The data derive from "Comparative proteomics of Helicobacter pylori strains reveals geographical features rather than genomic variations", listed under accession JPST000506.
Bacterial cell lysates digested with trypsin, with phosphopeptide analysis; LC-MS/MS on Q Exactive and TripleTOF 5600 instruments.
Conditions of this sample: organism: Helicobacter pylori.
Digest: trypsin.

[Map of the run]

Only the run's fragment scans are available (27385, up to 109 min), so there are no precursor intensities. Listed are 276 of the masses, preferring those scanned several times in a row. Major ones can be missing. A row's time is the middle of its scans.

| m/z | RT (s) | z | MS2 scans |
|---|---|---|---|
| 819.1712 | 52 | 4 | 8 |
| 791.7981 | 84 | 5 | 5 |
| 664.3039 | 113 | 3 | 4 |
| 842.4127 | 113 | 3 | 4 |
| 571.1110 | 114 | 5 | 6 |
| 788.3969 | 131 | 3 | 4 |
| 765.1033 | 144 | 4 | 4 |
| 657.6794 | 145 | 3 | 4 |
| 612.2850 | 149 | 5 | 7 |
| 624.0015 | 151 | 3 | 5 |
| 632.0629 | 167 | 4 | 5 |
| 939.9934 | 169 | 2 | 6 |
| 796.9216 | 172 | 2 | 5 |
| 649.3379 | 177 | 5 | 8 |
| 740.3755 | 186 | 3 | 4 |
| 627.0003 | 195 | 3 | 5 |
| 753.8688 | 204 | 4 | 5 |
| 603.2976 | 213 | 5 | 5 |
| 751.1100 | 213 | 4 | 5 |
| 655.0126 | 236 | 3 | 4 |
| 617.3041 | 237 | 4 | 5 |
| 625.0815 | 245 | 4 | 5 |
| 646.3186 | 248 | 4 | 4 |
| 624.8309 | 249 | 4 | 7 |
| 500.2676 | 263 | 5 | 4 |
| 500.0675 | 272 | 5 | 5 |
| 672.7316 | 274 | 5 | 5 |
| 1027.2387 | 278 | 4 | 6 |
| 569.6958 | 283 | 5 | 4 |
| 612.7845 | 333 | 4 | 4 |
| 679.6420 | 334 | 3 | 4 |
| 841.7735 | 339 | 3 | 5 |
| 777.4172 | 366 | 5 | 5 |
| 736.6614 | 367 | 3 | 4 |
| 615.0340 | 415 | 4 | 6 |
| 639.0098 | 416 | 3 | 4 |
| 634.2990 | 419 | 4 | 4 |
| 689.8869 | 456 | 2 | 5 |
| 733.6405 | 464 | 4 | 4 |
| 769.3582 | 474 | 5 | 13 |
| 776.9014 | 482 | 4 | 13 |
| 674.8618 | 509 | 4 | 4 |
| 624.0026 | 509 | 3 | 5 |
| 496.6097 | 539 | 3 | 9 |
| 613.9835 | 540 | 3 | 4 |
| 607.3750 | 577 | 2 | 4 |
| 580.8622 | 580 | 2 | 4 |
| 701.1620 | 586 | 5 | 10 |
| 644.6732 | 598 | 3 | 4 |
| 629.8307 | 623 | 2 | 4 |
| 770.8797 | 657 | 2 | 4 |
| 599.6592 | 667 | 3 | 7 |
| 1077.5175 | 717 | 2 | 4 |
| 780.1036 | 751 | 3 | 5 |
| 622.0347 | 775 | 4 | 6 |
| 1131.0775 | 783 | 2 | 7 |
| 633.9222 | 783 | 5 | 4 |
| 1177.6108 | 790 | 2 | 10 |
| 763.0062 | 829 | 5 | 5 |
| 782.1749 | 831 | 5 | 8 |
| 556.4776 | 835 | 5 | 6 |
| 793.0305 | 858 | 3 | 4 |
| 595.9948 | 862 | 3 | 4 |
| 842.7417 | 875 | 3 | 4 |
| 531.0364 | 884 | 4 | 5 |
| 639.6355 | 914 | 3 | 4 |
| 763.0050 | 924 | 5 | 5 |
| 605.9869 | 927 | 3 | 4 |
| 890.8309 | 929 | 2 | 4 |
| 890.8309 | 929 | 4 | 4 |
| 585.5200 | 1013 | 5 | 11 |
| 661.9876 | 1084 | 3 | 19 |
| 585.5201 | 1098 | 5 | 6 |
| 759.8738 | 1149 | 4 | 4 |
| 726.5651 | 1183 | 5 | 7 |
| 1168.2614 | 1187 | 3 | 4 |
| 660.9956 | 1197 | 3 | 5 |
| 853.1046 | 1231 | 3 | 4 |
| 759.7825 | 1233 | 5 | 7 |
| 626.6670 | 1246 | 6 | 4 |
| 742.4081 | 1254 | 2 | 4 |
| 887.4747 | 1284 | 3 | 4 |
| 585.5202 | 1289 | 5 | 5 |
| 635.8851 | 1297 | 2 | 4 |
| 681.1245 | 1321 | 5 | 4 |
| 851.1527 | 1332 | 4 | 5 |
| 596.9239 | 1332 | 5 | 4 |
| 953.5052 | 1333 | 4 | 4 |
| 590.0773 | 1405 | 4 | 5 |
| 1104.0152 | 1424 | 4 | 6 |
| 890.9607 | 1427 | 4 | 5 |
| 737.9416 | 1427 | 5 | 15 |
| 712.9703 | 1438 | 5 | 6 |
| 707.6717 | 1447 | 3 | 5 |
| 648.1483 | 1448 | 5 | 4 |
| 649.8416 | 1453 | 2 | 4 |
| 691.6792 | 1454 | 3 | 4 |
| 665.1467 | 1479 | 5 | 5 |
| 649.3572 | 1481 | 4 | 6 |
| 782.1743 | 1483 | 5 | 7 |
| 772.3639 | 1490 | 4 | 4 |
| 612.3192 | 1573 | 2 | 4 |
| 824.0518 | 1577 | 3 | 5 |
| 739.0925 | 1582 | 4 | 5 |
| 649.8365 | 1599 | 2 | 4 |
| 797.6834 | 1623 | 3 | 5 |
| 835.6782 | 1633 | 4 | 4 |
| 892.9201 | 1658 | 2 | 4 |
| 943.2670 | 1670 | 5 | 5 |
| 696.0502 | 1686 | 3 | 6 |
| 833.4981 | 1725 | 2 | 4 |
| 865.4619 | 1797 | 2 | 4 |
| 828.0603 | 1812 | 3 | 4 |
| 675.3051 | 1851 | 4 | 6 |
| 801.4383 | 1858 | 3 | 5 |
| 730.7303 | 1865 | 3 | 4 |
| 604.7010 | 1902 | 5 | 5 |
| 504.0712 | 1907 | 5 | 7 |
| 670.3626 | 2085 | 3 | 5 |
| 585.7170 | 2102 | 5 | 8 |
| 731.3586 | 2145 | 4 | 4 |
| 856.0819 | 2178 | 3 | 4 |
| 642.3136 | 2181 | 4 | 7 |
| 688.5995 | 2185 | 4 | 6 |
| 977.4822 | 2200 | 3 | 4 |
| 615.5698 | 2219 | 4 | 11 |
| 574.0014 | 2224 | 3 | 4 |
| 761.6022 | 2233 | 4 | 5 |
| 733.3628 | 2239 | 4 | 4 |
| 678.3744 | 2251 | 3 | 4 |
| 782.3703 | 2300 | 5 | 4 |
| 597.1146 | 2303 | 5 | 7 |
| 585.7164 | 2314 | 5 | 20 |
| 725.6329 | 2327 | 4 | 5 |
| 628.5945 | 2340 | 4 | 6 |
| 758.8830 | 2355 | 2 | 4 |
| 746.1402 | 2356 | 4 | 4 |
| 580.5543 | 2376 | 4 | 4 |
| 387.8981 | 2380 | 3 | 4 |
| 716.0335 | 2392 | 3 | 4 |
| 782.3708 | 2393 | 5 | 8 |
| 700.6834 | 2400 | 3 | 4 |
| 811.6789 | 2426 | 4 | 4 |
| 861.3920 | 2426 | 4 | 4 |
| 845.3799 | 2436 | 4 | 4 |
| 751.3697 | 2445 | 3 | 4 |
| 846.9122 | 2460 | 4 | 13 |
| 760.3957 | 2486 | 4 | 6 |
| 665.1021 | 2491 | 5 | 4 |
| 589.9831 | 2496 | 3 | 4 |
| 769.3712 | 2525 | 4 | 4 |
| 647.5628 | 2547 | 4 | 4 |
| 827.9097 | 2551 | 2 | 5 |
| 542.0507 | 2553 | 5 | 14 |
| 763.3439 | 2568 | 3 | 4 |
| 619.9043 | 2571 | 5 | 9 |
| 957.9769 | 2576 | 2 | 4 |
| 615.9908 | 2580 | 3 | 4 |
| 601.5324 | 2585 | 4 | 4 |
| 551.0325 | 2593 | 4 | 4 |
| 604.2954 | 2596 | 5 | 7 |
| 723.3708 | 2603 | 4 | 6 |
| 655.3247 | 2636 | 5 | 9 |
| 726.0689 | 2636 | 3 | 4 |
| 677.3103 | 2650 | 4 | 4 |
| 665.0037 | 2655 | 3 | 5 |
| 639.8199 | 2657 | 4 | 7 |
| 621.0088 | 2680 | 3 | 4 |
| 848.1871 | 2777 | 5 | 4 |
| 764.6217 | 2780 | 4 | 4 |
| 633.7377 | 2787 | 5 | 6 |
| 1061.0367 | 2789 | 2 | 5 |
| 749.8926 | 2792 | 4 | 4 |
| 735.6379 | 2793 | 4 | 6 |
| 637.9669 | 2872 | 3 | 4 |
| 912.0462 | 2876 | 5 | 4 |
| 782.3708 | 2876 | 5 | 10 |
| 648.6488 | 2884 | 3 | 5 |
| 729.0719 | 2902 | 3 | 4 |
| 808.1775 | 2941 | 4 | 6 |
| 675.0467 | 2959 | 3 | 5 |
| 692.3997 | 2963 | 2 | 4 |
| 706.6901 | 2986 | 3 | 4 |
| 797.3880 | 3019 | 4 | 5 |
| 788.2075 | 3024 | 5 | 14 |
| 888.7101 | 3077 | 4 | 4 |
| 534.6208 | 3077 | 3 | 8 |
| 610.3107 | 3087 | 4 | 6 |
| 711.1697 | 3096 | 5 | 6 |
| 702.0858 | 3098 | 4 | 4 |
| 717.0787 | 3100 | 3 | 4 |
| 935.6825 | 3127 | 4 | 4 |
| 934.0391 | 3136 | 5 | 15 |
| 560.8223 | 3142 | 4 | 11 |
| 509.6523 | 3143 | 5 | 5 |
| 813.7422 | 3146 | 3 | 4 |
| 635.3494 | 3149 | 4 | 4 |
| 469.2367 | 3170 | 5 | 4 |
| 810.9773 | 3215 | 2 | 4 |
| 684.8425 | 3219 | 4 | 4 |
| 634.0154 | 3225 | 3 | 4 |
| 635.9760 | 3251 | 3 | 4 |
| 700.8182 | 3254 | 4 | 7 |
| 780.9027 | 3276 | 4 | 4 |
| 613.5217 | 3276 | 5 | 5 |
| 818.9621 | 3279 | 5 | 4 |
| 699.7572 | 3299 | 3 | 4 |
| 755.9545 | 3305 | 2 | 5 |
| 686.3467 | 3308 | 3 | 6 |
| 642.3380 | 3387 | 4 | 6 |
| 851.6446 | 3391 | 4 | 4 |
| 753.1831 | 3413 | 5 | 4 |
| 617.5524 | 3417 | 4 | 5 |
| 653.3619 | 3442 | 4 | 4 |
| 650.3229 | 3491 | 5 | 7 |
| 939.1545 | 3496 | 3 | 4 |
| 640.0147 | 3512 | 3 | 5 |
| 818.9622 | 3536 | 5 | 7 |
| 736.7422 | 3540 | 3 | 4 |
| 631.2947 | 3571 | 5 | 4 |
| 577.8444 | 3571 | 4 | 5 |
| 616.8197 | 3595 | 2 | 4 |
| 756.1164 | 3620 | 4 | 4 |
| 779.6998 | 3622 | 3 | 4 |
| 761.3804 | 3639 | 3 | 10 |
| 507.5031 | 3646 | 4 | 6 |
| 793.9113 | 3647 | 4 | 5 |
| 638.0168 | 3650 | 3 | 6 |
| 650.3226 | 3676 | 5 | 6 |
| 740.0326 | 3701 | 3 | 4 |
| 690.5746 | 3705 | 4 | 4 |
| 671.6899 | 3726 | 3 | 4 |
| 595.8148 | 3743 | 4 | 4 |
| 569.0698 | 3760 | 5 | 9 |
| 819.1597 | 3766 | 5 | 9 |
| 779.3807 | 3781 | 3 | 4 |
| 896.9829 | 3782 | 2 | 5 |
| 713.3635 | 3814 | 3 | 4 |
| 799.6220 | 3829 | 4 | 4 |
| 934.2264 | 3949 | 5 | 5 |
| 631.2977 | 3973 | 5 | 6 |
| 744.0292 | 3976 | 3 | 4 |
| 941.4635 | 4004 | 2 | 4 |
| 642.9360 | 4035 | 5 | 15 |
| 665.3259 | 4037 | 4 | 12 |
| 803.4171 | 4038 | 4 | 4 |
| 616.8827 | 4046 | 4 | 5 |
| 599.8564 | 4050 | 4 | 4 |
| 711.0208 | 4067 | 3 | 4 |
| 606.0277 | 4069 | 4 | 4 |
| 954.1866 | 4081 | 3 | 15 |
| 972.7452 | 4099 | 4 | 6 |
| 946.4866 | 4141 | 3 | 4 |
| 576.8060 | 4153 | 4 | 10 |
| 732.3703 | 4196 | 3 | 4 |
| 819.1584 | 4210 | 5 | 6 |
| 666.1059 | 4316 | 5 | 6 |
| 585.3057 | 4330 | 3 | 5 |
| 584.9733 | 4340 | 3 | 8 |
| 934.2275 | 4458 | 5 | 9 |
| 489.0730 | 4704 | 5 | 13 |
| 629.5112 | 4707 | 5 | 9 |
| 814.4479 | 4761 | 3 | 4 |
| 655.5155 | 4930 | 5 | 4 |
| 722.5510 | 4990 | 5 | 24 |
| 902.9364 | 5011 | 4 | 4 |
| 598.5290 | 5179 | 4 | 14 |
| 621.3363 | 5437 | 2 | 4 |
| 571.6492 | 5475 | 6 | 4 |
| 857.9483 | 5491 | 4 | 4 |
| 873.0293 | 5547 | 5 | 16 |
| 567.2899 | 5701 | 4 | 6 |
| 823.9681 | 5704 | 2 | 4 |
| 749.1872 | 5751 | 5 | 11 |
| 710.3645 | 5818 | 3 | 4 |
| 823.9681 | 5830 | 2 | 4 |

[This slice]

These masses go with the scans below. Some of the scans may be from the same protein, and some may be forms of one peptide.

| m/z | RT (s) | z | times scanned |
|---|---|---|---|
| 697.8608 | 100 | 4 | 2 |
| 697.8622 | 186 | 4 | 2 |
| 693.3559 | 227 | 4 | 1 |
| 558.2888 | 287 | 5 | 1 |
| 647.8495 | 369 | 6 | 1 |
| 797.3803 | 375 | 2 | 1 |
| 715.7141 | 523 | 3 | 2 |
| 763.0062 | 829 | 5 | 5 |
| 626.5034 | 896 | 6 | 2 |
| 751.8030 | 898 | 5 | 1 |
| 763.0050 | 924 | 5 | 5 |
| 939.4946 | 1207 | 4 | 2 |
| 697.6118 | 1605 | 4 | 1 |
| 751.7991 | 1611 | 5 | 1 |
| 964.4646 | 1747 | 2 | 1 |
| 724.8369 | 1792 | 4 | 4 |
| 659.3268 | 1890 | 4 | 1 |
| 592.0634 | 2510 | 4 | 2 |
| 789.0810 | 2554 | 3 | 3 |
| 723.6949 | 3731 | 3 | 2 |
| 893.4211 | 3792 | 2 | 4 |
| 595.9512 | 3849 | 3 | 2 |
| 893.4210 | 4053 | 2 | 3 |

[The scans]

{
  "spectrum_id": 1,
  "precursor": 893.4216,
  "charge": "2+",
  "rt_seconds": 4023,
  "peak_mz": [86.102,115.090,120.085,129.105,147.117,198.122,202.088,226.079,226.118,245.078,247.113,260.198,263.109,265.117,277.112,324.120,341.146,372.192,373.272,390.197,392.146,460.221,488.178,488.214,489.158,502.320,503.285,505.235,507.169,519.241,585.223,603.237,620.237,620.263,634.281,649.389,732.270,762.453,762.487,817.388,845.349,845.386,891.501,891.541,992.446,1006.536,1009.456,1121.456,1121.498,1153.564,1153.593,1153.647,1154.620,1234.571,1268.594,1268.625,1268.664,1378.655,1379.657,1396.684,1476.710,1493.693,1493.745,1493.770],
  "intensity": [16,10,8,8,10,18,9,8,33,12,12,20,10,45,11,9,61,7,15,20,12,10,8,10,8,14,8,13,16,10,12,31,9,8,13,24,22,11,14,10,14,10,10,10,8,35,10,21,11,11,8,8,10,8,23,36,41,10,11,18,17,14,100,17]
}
Top candidate: EYPQDFDELFEILK [high, 99%]
Identified fragments: {"y2+": 260.20, "a2+": 265.12, "int. PQD": 341.15, "int. ELF-H2O": 372.19, "y3+": 373.27, "int. ELF": 390.20, "int. PQDF": 488.21, "y4+": 502.32, "int. LFEI": 503.29, "int. DFDE": 507.17, "int. ELFE": 519.24, "int. PQDFD": 603.24, "y5+": 649.39, "y6+": 762.49, "y7+": 891.50, "y8+": 1006.54, "y9+": 1153.59, "y10+": 1268.63, "y11-H2O+": 1378.66, "y11-NH3+": 1379.66, "y11+": 1396.68, "y12-NH3+": 1476.71, "y12+": 1493.75}

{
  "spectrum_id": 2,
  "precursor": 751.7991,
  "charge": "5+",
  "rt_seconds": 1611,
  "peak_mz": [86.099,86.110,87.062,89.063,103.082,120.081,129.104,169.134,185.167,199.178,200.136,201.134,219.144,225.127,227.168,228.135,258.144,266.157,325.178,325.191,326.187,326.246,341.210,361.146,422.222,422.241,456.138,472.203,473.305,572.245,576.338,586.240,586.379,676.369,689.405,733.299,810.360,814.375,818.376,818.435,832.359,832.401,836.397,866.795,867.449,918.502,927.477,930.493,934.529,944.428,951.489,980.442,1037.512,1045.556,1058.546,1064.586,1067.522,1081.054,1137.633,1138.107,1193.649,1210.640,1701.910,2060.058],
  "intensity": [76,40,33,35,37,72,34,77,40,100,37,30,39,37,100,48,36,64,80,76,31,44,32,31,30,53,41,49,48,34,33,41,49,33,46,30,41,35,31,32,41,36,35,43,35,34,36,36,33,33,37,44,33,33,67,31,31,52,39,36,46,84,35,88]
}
Top candidate: LIVFLN[+0.9840]ENNVPVQLTSISAPEHKFEGLTQIFQK [very low, 35%]; or LIVFLNENN[+0.9840]VPVQLTSISAPEHKFEGLTQIFQK [very low, 30%]; or LIVFLNEN[+0.9840]NVPVQLTSISAPEHKFEGLTQIFQK [very low, 20%]
Identified fragments (top candidate): {"Imm-L/I": 86.10, "Imm-F": 120.08, "a2+": 199.18, "y2-NH3+": 258.14, "b3+": 326.25, "y3+": 422.24, "int. LN[+0.9840]EN": 472.20, "b4+": 473.31, "y23+++": 866.80, "b8-NH3+": 927.48, "y16++": 930.49, "y8+": 934.53, "y9-H2O+": 1045.56, "b9+": 1058.55, "y19++": 1081.05, "y10+": 1210.64, "y14+": 1701.91, "y18+": 2060.06}

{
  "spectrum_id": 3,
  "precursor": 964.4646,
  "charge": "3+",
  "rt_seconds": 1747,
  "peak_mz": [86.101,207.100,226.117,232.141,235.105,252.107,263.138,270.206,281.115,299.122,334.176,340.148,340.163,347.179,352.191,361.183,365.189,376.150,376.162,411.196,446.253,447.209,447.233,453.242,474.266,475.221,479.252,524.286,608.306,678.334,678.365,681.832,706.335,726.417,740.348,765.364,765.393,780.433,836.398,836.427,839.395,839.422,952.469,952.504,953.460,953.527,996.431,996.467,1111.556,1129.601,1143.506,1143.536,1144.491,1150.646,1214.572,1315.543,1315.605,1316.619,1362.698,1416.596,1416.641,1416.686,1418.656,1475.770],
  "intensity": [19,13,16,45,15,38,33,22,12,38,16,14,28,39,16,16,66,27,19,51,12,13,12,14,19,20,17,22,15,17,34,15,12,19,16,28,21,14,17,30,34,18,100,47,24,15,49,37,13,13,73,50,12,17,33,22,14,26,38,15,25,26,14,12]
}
Top candidate: HNIPYDVLPGANALTTAFC[+57.0215]ASGFLEGR [high, 99%]
Identified fragments: {"int. PGA": 226.12, "y2+": 232.14, "b2+": 252.11, "int. PGAN": 340.16, "b3-H2O+": 347.18, "y3+": 361.18, "b3+": 365.19, "int. PYD": 376.15, "b7-H2O++": 411.20, "y4+": 474.27, "int. PYDV": 475.22, "int. PGANAL": 524.29, "y6+": 678.37, "b13++": 681.83, "b6+": 740.35, "y14++": 765.36, "y7+": 765.39, "y8+": 836.43, "b7+": 839.40, "b16++": 839.42, "b8+": 952.50, "y9+": 996.47, "y10+": 1143.54, "y11+": 1214.57, "y12+": 1315.61, "b13+": 1362.70, "y13+": 1416.64, "b14+": 1475.77}

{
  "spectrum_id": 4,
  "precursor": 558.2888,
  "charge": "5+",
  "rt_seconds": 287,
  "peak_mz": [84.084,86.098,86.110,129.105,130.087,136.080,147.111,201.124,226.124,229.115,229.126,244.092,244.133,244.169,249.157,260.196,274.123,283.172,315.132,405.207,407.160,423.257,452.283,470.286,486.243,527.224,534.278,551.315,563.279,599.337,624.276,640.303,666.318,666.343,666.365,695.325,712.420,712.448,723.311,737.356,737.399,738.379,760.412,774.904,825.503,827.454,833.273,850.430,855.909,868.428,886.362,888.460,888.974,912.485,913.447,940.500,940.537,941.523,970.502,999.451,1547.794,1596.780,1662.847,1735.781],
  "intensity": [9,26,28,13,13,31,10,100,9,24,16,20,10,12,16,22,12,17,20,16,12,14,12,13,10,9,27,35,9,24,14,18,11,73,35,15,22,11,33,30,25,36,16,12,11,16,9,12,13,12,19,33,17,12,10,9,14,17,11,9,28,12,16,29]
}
Top candidate: DILDKIELIGNENHGLYLADQYIK [fairly high, 90%]
Identified fragments: {"Imm-L/I": 86.10, "y1-NH3+": 130.09, "y1+": 147.11, "a2+": 201.12, "b2+": 229.12, "y2+": 260.20, "y3+": 423.26, "y4+": 551.32, "y5+": 666.34, "b7+": 827.45, "b8+": 940.54}

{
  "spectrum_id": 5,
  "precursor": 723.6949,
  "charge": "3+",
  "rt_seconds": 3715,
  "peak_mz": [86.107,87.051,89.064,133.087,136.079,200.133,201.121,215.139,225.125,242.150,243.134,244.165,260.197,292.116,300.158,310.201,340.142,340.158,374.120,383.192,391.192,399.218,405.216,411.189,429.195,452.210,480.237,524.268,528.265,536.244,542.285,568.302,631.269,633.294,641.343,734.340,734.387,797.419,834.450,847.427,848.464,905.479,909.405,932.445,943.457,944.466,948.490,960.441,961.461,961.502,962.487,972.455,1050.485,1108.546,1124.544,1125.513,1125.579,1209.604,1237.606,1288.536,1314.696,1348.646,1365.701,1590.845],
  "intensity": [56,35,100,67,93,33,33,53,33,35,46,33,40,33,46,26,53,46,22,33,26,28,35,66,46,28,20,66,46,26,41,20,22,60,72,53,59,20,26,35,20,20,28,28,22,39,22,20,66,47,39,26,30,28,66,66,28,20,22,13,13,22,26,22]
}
Top candidate: EIDALVYQLYNLTDEEIK [low, 50%]; or EIDALVYQIYNLTDEEIK [low, 50%]
Identified fragments (top candidate): {"a2+": 215.14, "b2-H2O+": 225.13, "b2+": 243.13, "y2+": 260.20, "int. DEE": 374.12, "b4-H2O+": 411.19, "b4+": 429.20, "b5-H2O+": 524.27, "b5+": 542.29, "b6+": 641.34, "y7+": 847.43, "y8-H2O+": 943.46, "y8-NH3+": 944.47, "y8+": 961.50, "y9+": 1124.54, "y10+": 1237.61, "y11-NH3+": 1348.65, "y11+": 1365.70}

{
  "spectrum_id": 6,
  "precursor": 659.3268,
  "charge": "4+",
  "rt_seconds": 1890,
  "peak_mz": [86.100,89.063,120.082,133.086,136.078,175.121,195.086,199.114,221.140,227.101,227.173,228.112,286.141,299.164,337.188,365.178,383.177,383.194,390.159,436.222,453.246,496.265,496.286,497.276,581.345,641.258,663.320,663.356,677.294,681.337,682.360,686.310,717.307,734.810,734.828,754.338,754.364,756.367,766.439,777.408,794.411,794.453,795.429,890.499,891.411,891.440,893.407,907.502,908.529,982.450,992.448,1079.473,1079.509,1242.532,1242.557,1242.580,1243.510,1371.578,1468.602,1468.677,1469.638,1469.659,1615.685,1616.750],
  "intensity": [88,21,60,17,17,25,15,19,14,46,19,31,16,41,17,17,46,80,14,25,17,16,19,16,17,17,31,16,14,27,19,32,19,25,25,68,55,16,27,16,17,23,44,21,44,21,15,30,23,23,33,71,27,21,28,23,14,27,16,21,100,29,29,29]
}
Top candidate: [-17.0265]-QGLP[+15.9949]GLDLIIFPEYSTHGIMYDR [medium, 70%]; or [-17.0265]-QGLPGLDLIIFP[+15.9949]EYSTHGIMYDR [very low, 10%]
Identified fragments (top candidate): {"Imm-F": 120.08, "Imm-Y": 136.08, "y1+": 175.12, "int. GLD": 286.14, "y11-H2O++": 677.29, "y11++": 686.31, "y12++": 734.83, "y6+": 754.36, "y7+": 891.41, "y8+": 992.45, "y9+": 1079.51, "y10+": 1242.56, "y11+": 1371.58, "y12+": 1468.68}

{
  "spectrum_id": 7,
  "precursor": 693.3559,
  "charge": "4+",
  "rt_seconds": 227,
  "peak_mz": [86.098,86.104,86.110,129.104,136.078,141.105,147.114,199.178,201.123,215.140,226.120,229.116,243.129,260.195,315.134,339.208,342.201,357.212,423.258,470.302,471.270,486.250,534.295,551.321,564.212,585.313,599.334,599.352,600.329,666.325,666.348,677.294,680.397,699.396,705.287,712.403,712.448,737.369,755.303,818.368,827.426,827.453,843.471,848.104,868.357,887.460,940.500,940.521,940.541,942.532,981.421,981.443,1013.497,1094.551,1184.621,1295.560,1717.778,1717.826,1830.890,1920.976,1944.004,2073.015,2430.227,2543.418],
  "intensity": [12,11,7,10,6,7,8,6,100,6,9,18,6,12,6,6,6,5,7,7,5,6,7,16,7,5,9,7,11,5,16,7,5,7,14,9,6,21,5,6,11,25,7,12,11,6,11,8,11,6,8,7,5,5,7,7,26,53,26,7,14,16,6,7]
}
Top candidate: DILDKIELIGNEN[-17.0265]HGLYLADQYIK [very low, 35%]; or DILDKIELIGN[-17.0265]ENHGLYLADQYIK [very low, 35%]
Identified fragments (top candidate): {"Imm-L/I": 86.10, "Imm-Y": 136.08, "y1+": 147.11, "a2+": 201.12, "b2+": 229.12, "y2+": 260.20, "b3+": 342.20, "int. LDK": 357.21, "y3+": 423.26, "int. DKIE": 486.25, "y4-NH3+": 534.30, "y4+": 551.32, "b5+": 585.31, "y5+": 666.35, "b6-H2O+": 680.40, "y6+": 737.37, "b7+": 827.45, "y22+++": 848.10, "b8+": 940.54, "y15+": 1717.83, "y16+": 1830.89, "b17+": 1920.98, "y17+": 1944.00, "y18+": 2073.02}

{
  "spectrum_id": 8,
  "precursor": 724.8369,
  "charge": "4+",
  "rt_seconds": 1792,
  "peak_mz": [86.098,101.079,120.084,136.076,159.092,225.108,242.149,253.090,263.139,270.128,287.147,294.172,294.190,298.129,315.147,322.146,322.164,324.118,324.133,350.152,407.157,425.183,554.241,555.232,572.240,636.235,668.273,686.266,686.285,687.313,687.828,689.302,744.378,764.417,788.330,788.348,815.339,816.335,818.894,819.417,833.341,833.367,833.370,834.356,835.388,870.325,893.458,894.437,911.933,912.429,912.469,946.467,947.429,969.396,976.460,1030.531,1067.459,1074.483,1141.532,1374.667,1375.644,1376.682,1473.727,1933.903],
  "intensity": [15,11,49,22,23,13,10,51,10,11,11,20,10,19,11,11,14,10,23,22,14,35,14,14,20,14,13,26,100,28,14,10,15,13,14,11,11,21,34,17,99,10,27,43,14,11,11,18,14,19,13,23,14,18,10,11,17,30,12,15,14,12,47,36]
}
Top candidate: DHATFNFLQWYVSEQHEEEVLFK [high, 99%]
Identified fragments: {"Imm-L/I": 86.10, "Imm-Y": 136.08, "Imm-W": 159.09, "int. LQ": 242.15, "b2+": 253.09, "int. YV": 263.14, "int. QW-CO": 287.15, "int. QW": 315.15, "b3+": 324.13, "b4+": 425.18, "b5-H2O+": 554.24, "b5+": 572.24, "b6-H2O+": 668.27, "b6+": 686.29, "y11++": 687.83, "y6+": 764.42, "b7-H2O+": 815.34, "b7-NH3+": 816.34, "y13++": 818.89, "b7+": 833.37, "y7+": 893.46, "y14++": 911.93, "y14++ iso1": 912.43, "y8+": 1030.53, "b9+": 1074.48, "y9-NH3+": 1141.53, "y11+": 1374.67, "b22++": 1375.64, "y12+": 1473.73, "y15-NH3+": 1933.90}

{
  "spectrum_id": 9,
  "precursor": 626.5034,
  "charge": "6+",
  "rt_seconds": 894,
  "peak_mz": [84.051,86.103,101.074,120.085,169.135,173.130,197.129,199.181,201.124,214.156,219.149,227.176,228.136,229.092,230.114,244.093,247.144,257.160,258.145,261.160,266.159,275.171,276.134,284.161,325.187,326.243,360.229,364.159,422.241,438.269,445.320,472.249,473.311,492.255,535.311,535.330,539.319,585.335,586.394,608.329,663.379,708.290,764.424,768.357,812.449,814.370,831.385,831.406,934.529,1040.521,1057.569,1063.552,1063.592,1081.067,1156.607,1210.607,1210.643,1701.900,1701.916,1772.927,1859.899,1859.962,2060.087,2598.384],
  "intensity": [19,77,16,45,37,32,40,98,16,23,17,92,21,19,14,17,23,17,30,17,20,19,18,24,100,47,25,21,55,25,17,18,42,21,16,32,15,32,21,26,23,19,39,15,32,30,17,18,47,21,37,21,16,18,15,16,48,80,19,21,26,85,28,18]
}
Top candidate: LIVFLNENNVPVQLTSISAPEHKFEGLTQIFQK [high, 99%]
Identified fragments: {"int. VP-CO": 169.14, "int. SI-CO": 173.13, "int. VP": 197.13, "a2+": 199.18, "int. SI": 201.12, "int. VF-CO": 219.15, "b2+": 227.18, "int. LN": 228.14, "int. NN": 229.09, "int. TQ": 230.11, "int. NE": 244.09, "int. VF": 247.14, "y2-H2O+": 257.16, "y2-NH3+": 258.15, "int. FL": 261.16, "int. HK": 266.16, "y2+": 275.17, "int. FQ": 276.13, "int. PVQ": 325.19, "b3+": 326.24, "int. IVF": 360.23, "int. PEH": 364.16, "y3+": 422.24, "int. PVQL": 438.27, "a4+": 445.32, "b4+": 473.31, "int. PEHK": 492.26, "y4+": 535.33, "int. PVQLT": 539.32, "b5+": 586.39, "y5+": 663.38, "y6+": 764.42, "b7-NH3+": 812.45, "y8+": 934.53, "b9-NH3+": 1040.52, "b9+": 1057.57, "y9+": 1063.59, "y19++": 1081.07, "y10+": 1210.64, "y14+": 1701.90, "y15+": 1772.93, "y16+": 1859.96, "y18+": 2060.09, "y23+": 2598.38}

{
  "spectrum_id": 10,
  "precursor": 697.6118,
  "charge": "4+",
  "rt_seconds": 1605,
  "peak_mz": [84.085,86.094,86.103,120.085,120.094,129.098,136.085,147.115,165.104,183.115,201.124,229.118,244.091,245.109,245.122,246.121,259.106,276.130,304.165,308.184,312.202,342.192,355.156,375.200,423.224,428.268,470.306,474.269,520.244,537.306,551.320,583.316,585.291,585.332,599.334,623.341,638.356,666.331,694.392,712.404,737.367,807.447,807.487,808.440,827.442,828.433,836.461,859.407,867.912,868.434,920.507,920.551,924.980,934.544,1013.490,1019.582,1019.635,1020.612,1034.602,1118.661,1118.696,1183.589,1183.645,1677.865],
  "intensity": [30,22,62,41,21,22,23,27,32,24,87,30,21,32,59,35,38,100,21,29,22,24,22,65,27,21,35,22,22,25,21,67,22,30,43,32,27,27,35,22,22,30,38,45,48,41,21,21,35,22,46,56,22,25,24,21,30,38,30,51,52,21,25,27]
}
The same neutral mass as scan 4, at another charge, but 22 min later. Recurring here: scan 4's b2+, b7+, y1+ and y4+.
Top candidate: DILDKIELIGNENHGLYLADQYIK [fairly high, 90%]
Identified fragments: {"Imm-L/I": 86.09, "y1+": 147.12, "a2+": 201.12, "b2+": 229.12, "y4+": 551.32, "y10-H2O++": 583.32, "b5+": 585.33, "b7+": 827.44, "y15-NH3++": 859.41, "y15++": 867.91, "y10+": 1183.65}

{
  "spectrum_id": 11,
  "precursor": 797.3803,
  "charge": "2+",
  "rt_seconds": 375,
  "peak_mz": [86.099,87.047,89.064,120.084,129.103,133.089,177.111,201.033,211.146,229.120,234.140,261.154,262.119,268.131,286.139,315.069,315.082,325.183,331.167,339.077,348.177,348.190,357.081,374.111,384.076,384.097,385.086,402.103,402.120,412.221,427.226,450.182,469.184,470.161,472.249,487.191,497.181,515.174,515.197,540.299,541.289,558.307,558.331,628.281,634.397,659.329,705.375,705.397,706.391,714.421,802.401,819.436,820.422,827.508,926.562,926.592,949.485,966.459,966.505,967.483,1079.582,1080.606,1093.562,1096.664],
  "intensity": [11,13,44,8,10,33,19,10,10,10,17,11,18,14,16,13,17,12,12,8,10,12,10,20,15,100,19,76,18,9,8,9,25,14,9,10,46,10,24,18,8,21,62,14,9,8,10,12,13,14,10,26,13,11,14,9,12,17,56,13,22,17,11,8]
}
Top candidate: C[+39.9949]GNSLIFNFPLNSK [medium, 75%]
Identified fragments: {"Imm-L/I": 86.10, "y1-H2O+": 129.10, "b2+": 201.03, "int. PL": 211.15, "int. FN": 262.12, "b3+": 315.08, "y3-NH3+": 331.17, "y3+": 348.19, "a4+": 374.11, "b4-H2O+": 384.10, "b4-NH3+": 385.09, "b4+": 402.10, "int. PLNS": 412.22, "b5-H2O+": 497.18, "b5+": 515.20, "y9++": 540.30, "y5-NH3+": 541.29, "y5+": 558.33, "b6+": 628.28, "y6+": 705.40, "y7-NH3+": 802.40, "y7+": 819.44, "y8-NH3+": 949.49, "y8+": 966.51, "y9+": 1079.58}

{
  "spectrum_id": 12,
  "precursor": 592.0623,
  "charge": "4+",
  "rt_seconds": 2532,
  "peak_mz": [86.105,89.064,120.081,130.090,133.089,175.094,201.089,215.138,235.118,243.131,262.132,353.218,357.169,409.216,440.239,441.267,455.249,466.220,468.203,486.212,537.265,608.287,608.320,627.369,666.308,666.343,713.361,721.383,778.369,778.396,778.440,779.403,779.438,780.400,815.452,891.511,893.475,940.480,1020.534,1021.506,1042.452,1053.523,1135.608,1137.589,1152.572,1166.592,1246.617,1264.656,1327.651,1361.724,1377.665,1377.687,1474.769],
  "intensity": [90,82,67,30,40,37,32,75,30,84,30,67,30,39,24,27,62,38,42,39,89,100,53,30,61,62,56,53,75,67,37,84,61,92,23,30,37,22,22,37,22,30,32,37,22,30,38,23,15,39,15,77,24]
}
Top candidate: LENEILGLHFPNPLGLAAGFDK [fairly high, 90%]
Identified fragments: {"Imm-F": 120.08, "a2+": 215.14, "b2+": 243.13, "b3+": 357.17, "y3+": 409.22, "y4+": 466.22, "b4-H2O+": 468.20, "b4+": 486.21, "y5+": 537.27, "y7+": 721.38, "y8+": 778.40, "y9+": 891.51, "b10+": 1166.59, "b11-NH3+": 1246.62, "b12+": 1377.69, "b13+": 1474.77}

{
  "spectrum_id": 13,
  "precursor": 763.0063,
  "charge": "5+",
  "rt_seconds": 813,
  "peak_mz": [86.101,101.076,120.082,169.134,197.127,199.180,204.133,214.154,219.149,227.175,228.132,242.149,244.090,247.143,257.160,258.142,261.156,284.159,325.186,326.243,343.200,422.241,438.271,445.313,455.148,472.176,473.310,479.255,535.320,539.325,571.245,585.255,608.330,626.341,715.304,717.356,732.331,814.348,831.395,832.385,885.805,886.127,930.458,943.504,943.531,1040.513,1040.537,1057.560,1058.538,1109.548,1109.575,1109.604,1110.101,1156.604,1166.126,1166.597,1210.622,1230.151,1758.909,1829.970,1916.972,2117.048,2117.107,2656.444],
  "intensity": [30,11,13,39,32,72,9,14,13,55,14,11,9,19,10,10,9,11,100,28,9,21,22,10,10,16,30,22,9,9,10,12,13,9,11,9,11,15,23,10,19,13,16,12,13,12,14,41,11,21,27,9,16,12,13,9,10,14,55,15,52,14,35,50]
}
Top candidate: LIVFLNENNVPVQLTSISAPEH[+57.0215]KFEGLTQIFQK [very low, 25%]; or LIVFLNENNVPVQLTSISAPEHK[+57.0215]FEGLTQIFQK [very low, 10%]; or LIVFLNENNVPVQLTSISAPE[+57.0215]HKFEGLTQIFQK [very low, 5%]
Identified fragments (top candidate): {"Imm-F": 120.08, "int. VP-CO": 169.13, "int. VP": 197.13, "a2+": 199.18, "int. QL-CO": 214.15, "int. VF-CO": 219.15, "b2+": 227.18, "int. LN": 228.13, "int. QL": 242.15, "int. NE": 244.09, "int. VF": 247.14, "y2-H2O+": 257.16, "y2-NH3+": 258.14, "int. FL": 261.16, "int. PVQ": 325.19, "b3+": 326.24, "y3+": 422.24, "int. PVQL": 438.27, "a4+": 445.31, "int. NENN": 472.18, "b4+": 473.31, "y4+": 535.32, "y23+++": 885.81, "b8+": 943.53, "b9-NH3+": 1040.54, "b9+": 1057.56, "y19++": 1109.58, "y20++": 1166.13, "y21++": 1230.15, "y14+": 1758.91, "y15+": 1829.97, "y16+": 1916.97, "y18+": 2117.11}

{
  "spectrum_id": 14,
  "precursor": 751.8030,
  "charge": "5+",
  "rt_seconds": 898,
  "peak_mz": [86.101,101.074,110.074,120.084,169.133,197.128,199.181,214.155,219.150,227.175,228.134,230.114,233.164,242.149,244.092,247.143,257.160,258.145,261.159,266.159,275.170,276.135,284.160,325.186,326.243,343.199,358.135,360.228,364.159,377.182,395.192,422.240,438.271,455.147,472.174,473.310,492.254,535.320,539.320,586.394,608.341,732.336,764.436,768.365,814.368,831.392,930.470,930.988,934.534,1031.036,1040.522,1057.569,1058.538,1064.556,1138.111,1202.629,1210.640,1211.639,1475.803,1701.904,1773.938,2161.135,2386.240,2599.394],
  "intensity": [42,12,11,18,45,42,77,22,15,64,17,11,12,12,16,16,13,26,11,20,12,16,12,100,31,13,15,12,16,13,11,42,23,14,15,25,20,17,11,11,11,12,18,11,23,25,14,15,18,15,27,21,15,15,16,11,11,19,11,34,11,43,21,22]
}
Top candidate: LIVFLNENNVPVQLTSISAPEHKFEGLTQIFQK via the M+1 peak [medium, 65%]
Identified fragments: {"Imm-H": 110.07, "Imm-F": 120.08, "a2+": 199.18, "b2+": 227.18, "y2-H2O+": 257.16, "y2-NH3+": 258.15, "y2+": 275.17, "int. PVQ": 325.19, "b3+": 326.24, "int. QLT": 343.20, "int. NEN": 358.14, "int. IVF": 360.23, "int. PEH": 364.16, "y3+": 422.24, "int. PVQL": 438.27, "b4+": 473.31, "int. PEHK": 492.25, "y4+": 535.32, "int. PVQLT": 539.32, "b5+": 586.39, "y6+": 764.44, "int. PEHKFE": 768.37, "y16++": 930.47, "y8+": 934.53, "b9-NH3+": 1040.52, "b9+": 1057.57, "y10+": 1210.64, "y10+ iso1": 1211.64, "y12+": 1475.80, "y14+": 1701.90, "y19+": 2161.14}

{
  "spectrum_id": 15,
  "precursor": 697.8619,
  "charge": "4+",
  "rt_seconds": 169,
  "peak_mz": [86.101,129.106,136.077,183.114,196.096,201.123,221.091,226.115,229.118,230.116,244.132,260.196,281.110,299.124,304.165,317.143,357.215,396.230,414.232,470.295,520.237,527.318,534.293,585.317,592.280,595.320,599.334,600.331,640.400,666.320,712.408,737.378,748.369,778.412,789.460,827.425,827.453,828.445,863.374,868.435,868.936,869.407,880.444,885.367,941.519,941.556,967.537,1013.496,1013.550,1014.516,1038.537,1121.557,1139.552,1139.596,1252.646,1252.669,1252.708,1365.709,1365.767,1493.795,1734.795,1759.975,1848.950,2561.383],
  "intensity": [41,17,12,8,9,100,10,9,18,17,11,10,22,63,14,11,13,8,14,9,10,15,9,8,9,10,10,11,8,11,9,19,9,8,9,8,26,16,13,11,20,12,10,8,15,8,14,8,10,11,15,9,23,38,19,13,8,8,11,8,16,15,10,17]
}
Top candidate: DILDKIELIGNENHGLYLADQYIK via the M+1 peak [low, 60%]; or DILDKIELIGNEN[+0.9840]HGLYLADQYIK [very low, 10%]; or DILDKIELIGN[+0.9840]ENHGLYLADQYIK [very low, 5%]
Identified fragments (top candidate): {"Imm-Y": 136.08, "a2+": 201.12, "b2+": 229.12, "y2+": 260.20, "int. LDK": 357.22, "b7++": 414.23, "int. ILDK": 470.30, "int. DQYI": 520.24, "b9++": 527.32, "y4-NH3+": 534.29, "b5+": 585.32, "y6+": 737.38, "b7+": 827.45, "y8+": 1013.55}

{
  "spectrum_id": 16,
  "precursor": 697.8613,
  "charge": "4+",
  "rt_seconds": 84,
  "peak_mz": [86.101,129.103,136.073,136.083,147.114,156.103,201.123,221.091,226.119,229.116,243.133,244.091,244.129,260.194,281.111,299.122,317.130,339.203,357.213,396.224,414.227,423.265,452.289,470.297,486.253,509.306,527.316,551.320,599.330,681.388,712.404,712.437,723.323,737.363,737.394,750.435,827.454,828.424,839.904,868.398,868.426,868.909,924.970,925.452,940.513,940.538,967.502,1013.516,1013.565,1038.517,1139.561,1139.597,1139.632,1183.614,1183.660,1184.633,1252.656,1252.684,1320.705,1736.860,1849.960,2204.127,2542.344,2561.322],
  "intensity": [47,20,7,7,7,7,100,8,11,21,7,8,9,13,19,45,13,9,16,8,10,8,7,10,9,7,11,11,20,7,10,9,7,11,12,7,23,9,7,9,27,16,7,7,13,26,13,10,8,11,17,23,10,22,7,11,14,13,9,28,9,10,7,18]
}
Top candidate: DILDKIELIGNEN[+0.9840]HGLYLADQYIK [low, 50%]; or DILDKIELIGN[+0.9840]ENHGLYLADQYIK [low, 45%]
Identified fragments (top candidate): {"y1-H2O+": 129.10, "Imm-Y": 136.07, "y1+": 147.11, "a2+": 201.12, "b2+": 229.12, "y2+": 260.19, "int. LDK": 357.21, "b7++": 414.23, "y3+": 423.27, "int. ILDK": 470.30, "b9++": 527.32, "y4+": 551.32, "b6-NH3+": 681.39, "y6+": 737.39, "b7+": 827.45, "y14++": 839.90, "y15++": 868.43, "y16++": 924.97, "b8+": 940.54, "y8+": 1013.52, "y10+": 1183.61, "y11+": 1320.71, "y19+": 2204.13, "y22-H2O+": 2542.34}

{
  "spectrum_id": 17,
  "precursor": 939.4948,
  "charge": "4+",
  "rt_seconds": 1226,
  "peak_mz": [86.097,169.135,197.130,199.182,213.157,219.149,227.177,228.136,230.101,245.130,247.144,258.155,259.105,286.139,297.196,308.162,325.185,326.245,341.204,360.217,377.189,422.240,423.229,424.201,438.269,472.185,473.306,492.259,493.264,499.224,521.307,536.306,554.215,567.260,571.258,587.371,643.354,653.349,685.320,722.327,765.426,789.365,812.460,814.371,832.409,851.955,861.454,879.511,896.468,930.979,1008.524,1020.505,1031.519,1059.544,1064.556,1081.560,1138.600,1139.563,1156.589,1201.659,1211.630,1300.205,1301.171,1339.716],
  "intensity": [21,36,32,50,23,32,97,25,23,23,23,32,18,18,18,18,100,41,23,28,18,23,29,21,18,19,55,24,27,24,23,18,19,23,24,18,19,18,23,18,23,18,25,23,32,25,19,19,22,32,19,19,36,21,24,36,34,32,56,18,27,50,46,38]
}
Against scan 9, this peptide measures about 0.97 Da heavier. The peaks in common include scan 9's b2+, b3+ and b4+. Shifted by that mass, divided by the ion's charge: that scan's y4+ to 536.31, y9+ to 1064.56, y10+ to 1211.63, y19++ to 1081.56.
Top candidate: LIVFLNENNVPVQLTSISAPEHKFEGLTQIFQ[+0.9840]K [medium, 65%]; or LIVFLNENNVPVQLTSISAPEHKFEGLTQ[+0.9840]IFQK [very low, 20%]
Identified fragments (top candidate): {"Imm-L/I": 86.10, "a2+": 199.18, "b2+": 227.18, "int. PVQ": 325.19, "b3+": 326.25, "y3+": 423.23, "int. PVQL": 438.27, "b4+": 473.31, "int. PEHK": 492.26, "y4+": 536.31, "y6+": 765.43, "b7-NH3+": 812.46, "y14++": 851.96, "y16++": 930.98, "y9+": 1064.56, "y19++": 1081.56, "y10+": 1211.63, "y23++": 1300.21, "y11+": 1339.72}

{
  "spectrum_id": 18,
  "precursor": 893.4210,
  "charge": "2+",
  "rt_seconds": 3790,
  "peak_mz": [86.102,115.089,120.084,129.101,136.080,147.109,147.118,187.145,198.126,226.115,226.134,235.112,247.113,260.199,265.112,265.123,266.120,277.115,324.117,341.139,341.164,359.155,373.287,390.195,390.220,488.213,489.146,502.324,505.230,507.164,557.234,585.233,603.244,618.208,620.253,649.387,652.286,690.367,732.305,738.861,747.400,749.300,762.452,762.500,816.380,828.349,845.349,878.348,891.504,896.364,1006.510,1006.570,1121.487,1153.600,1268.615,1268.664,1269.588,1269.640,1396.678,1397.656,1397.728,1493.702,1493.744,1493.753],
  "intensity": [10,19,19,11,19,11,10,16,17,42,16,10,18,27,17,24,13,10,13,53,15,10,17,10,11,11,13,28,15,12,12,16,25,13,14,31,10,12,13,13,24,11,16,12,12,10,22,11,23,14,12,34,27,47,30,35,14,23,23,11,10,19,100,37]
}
The same precursor as scan 1, but 4 min earlier. Shared peaks include that scan's y2+, y4+, y5+, y7+, y9+, y11+ and y12+.
Top candidate: EYPQDFDELFEILK [high, 99%]
Identified fragments: {"y1-H2O+": 129.10, "y2+": 260.20, "a2+": 265.12, "y3+": 373.29, "int. PQDF": 488.21, "y4+": 502.32, "int. FDEL": 505.23, "int. PQDFD": 603.24, "y5+": 649.39, "y12-NH3++": 738.86, "y7+": 891.50, "y9+": 1153.60, "y10+": 1268.66, "y11+": 1396.68, "y12+": 1493.75}

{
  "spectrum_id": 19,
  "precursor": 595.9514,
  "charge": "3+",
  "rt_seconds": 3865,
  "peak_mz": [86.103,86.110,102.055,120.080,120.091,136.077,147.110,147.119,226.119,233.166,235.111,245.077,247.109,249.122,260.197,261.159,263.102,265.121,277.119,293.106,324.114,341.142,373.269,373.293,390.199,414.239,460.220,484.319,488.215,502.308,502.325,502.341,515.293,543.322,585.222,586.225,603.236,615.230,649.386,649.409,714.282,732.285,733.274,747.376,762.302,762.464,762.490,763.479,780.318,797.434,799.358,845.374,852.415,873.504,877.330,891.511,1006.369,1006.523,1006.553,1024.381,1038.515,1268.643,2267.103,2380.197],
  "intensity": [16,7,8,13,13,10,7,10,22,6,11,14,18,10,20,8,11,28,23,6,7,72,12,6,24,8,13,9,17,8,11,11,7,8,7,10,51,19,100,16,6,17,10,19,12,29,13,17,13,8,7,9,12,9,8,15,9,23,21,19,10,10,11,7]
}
The same neutral mass as scan 1, at another charge, but 3 min earlier. The peaks in common include scan 1's y2+, y4+, y5+, y7+, y8+ and y10+.
Top candidate: EYPQDFDELFEILK [high, 99%]
Identified fragments: {"a1+": 102.06, "Imm-F": 120.08, "Imm-Y": 136.08, "y1+": 147.11, "y2+": 260.20, "a2+": 265.12, "int. PQD": 341.14, "int. ELF": 390.20, "y4-H2O+": 484.32, "int. PQDF": 488.22, "y4+": 502.33, "int. PQDFD": 603.24, "b5-H2O+": 615.23, "y5+": 649.39, "y12++": 747.38, "b6-H2O+": 762.30, "y6+": 762.46, "b6+": 780.32, "y7-H2O+": 873.50, "b7-H2O+": 877.33, "y7+": 891.51, "b8-H2O+": 1006.37, "y8+": 1006.55, "b8+": 1024.38, "y10+": 1268.64}

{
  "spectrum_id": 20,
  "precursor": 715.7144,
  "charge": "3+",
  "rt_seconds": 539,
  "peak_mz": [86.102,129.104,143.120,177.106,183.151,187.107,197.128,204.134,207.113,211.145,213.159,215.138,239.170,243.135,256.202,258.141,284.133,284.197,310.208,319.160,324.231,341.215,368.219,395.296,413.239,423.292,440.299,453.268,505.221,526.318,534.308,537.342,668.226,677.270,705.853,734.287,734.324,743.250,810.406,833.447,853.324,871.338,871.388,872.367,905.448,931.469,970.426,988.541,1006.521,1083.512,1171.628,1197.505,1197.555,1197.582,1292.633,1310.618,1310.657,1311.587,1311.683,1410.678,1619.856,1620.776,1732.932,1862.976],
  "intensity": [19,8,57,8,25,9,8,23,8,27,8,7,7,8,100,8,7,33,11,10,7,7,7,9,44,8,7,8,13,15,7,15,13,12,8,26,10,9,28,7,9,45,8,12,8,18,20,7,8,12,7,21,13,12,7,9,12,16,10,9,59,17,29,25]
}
Top candidate: [+57.0215]-IIELPLVINLVHGGDGEDGK [medium, 70%]
Identified fragments: {"a1+": 143.12, "y2-NH3+": 187.11, "y2+": 204.13, "int. LP": 211.15, "int. LV": 213.16, "int. IE-CO": 215.14, "int. IE": 243.14, "a2+": 256.20, "b2+": 284.20, "y3+": 319.16, "int. INL": 341.22, "b3+": 413.24, "int. LPLV": 423.29, "int. IELP": 453.27, "y5+": 505.22, "b4+": 526.32, "int. PLVIN": 537.34, "y7+": 677.27, "y8+": 734.29, "y9+": 871.34, "y18++": 931.47, "y10+": 970.43, "y11+": 1083.51, "y12+": 1197.56, "y13-H2O+": 1292.63, "y13+": 1310.62, "y16+": 1619.86, "y17+": 1732.93}

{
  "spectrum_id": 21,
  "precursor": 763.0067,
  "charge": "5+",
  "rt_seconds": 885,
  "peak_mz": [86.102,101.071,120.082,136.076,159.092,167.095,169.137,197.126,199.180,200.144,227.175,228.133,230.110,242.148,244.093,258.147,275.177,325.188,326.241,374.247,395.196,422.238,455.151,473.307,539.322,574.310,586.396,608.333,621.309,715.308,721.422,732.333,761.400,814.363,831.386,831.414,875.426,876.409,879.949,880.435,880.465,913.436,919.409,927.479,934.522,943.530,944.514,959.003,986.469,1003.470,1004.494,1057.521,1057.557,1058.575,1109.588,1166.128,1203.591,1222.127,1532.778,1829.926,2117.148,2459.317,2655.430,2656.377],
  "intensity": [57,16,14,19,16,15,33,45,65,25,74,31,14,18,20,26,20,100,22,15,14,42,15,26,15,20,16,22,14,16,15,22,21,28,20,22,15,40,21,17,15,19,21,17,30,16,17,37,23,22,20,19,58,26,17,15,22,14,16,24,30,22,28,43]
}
Top candidate: LIVFLNENNVPVQLTSISAPEH[+57.0215]KFEGLTQIFQK [very low, 35%]; or LIVFLNENNVPVQLTSISAPEHK[+57.0215]FEGLTQIFQK [very low, 15%]; or LIVFLNENNVPVQLTSISAPEHKFE[+57.0215]GLTQIFQK [very low, 15%]; or LIVFLNENNVPVQLTSISAPE[+57.0215]HKFEGLTQIFQK [very low, 10%]
Identified fragments (top candidate): {"Imm-Q": 101.07, "Imm-F": 120.08, "a2+": 199.18, "b2+": 227.18, "y2-NH3+": 258.15, "y2+": 275.18, "int. PVQ": 325.19, "b3+": 326.24, "y3+": 422.24, "b4+": 473.31, "int. PVQLT": 539.32, "b5+": 586.40, "y14++": 879.95, "y8+": 934.52, "b8+": 943.53, "y16++": 959.00, "b9+": 1057.56, "y19++": 1109.59, "y20++": 1166.13, "y15+": 1829.93, "y21+": 2459.32, "y23+": 2655.43}

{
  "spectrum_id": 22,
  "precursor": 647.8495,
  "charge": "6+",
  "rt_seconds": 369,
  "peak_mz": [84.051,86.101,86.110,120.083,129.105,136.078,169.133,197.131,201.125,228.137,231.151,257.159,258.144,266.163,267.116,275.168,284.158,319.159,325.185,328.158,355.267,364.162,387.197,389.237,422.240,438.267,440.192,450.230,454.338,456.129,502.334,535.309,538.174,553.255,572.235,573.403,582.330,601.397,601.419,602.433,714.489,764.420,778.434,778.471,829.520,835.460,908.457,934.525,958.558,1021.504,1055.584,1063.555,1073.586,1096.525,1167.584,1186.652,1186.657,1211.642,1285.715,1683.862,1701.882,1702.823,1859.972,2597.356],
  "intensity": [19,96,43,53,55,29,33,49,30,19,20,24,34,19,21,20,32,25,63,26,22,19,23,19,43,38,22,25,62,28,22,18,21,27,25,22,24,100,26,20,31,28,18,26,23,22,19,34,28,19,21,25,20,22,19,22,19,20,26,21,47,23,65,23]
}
Relative to scan 9, the neutral mass is about 128.08 Da heavier. Shared peaks include that scan's y2+, y3+, y6+, y8+, y14+ and y16+. Shifted by that mass: that scan's b4+ to 601.40 (b5+ here).
Top candidate: KLIVFLNENNVPVQLTSISAPEHKFEGLTQIFQK [fairly high, 90%]
Identified fragments: {"Imm-F": 120.08, "b3-H2O++": 169.13, "y2-H2O+": 257.16, "y2-NH3+": 258.14, "y2+": 275.17, "int. PVQ": 325.19, "int. NNV": 328.16, "b3+": 355.27, "y3+": 422.24, "int. PVQL": 438.27, "b4+": 454.34, "y4+": 535.31, "b5+": 601.40, "b6+": 714.49, "y6+": 764.42, "y8+": 934.53, "b19++": 1055.58, "y9+": 1063.56, "y14-H2O+": 1683.86, "y14+": 1701.88, "y16+": 1859.97}

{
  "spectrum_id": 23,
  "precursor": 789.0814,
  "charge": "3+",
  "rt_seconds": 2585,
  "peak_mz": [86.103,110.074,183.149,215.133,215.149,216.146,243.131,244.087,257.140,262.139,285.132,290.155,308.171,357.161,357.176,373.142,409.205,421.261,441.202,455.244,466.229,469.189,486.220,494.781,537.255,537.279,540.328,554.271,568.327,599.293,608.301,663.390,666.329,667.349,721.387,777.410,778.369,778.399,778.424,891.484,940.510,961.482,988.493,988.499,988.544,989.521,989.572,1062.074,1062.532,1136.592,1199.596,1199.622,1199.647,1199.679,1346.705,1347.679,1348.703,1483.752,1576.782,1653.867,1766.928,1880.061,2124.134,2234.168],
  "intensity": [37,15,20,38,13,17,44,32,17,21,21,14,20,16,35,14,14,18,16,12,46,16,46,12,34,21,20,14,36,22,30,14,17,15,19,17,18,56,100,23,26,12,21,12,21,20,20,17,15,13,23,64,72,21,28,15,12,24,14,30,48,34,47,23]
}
Same neutral mass as scan 12, at another charge. Recurring here: scan 12's b2+, b3+, b4+, y4+, y7+ and y8+.
Top candidate: LENEILGLHFPNPLGLAAGFDK [high, 99%]
Identified fragments: {"Imm-H": 110.07, "b2+": 243.13, "int. HF-CO": 257.14, "y2+": 262.14, "int. HF": 285.13, "int. GLH": 308.17, "b3+": 357.18, "y3+": 409.21, "y4+": 466.23, "b4-NH3+": 469.19, "b4+": 486.22, "y10++": 494.78, "b5+": 599.29, "y6+": 608.30, "y7+": 721.39, "y8+": 778.40, "y9+": 891.48, "y18++": 940.51, "y10+": 988.54, "y20++": 1062.07, "y12+": 1199.65, "y13+": 1346.71, "y14+": 1483.75, "y16+": 1653.87, "y17+": 1766.93, "y18+": 1880.06, "y21-H2O+": 2234.17}

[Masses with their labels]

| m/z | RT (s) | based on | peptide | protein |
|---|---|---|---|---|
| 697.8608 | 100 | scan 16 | DILDKIELIGNEN[+0.9840]HGLYLADQYIK (site uncertain) | a variant or close relative of ftnA |
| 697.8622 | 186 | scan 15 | DILDKIELIGNENHGLYLADQYIK via the M+1 peak (uncertain) | a variant or close relative of ftnA, if the peptide is right |
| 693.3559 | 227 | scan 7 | DILDKIELIGNEN[-17.0265]HGLYLADQYIK (only a guess) | a variant or close relative of ftnA, if the peptide is right |
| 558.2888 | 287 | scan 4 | DILDKIELIGNENHGLYLADQYIK | a variant or close relative of ftnA |
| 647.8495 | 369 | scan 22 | KLIVFLNENNVPVQLTSISAPEHKFEGLTQIFQK | ftnA |
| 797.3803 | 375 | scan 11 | C[+39.9949]GNSLIFNFPLNSK (uncertain) | site-specific DNA-methyltransferase (adenine-specific) (A0A6F8EFT4), if the peptide is right |
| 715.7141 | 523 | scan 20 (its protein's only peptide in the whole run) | [+57.0215]-IIELPLVINLVHGGDGEDGK (uncertain) | ddl, if the peptide is right (rests on one peptide) |
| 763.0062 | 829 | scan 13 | LIVFLNENNVPVQLTSISAPEH[+57.0215]KFEGLTQIFQK (only a guess) | ftnA, if the peptide is right |
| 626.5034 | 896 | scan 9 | LIVFLNENNVPVQLTSISAPEHKFEGLTQIFQK | ftnA |
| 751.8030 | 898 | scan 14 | LIVFLNENNVPVQLTSISAPEHKFEGLTQIFQK via the M+1 peak (uncertain) | ftnA, if the peptide is right |
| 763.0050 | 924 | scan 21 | LIVFLNENNVPVQLTSISAPEH[+57.0215]KFEGLTQIFQK (only a guess) | ftnA, if the peptide is right |
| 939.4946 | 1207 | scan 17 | LIVFLNENNVPVQLTSISAPEHKFEGLTQIFQ[+0.9840]K (site uncertain) | ftnA |
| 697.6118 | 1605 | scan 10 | DILDKIELIGNENHGLYLADQYIK | a variant or close relative of ftnA |
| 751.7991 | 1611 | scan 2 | LIVFLN[+0.9840]ENNVPVQLTSISAPEHKFEGLTQIFQK (site uncertain) | ftnA |
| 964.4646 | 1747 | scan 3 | HNIPYDVLPGANALTTAFC[+57.0215]ASGFLEGR | rsmI |
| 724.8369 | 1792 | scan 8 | DHATFNFLQWYVSEQHEEEVLFK | ftnA |
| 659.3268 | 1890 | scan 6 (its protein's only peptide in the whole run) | [-17.0265]-QGLP[+15.9949]GLDLIIFPEYSTHGIMYDR (uncertain) | amiE, if the peptide is right (rests on one peptide) |
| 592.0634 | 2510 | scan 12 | LENEILGLHFPNPLGLAAGFDK | pyrD |
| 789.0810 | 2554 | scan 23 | LENEILGLHFPNPLGLAAGFDK | pyrD |
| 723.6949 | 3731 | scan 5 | EIDALVYQLYNLTDEEIK (I or L uncertain) | site-specific DNA-methyltransferase (adenine-specific) (A0A6F8EFT4) |
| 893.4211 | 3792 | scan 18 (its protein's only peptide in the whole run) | EYPQDFDELFEILK | Uncharacterized protein (A0A238GV27) (rests on one peptide) |
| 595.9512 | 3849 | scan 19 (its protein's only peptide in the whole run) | EYPQDFDELFEILK | Uncharacterized protein (A0A238GV27) (rests on one peptide) |
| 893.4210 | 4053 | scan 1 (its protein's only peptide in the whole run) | EYPQDFDELFEILK | Uncharacterized protein (A0A238GV27) (rests on one peptide) |

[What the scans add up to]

- Scans 2, 4, 8, 9, 10, 16, 17 and 22: 4 peptides of Bacterial non-heme ferritin (ftnA, P52093) or of its close relatives. Scans 7, 13, 14, 15 and 21 may belong here too.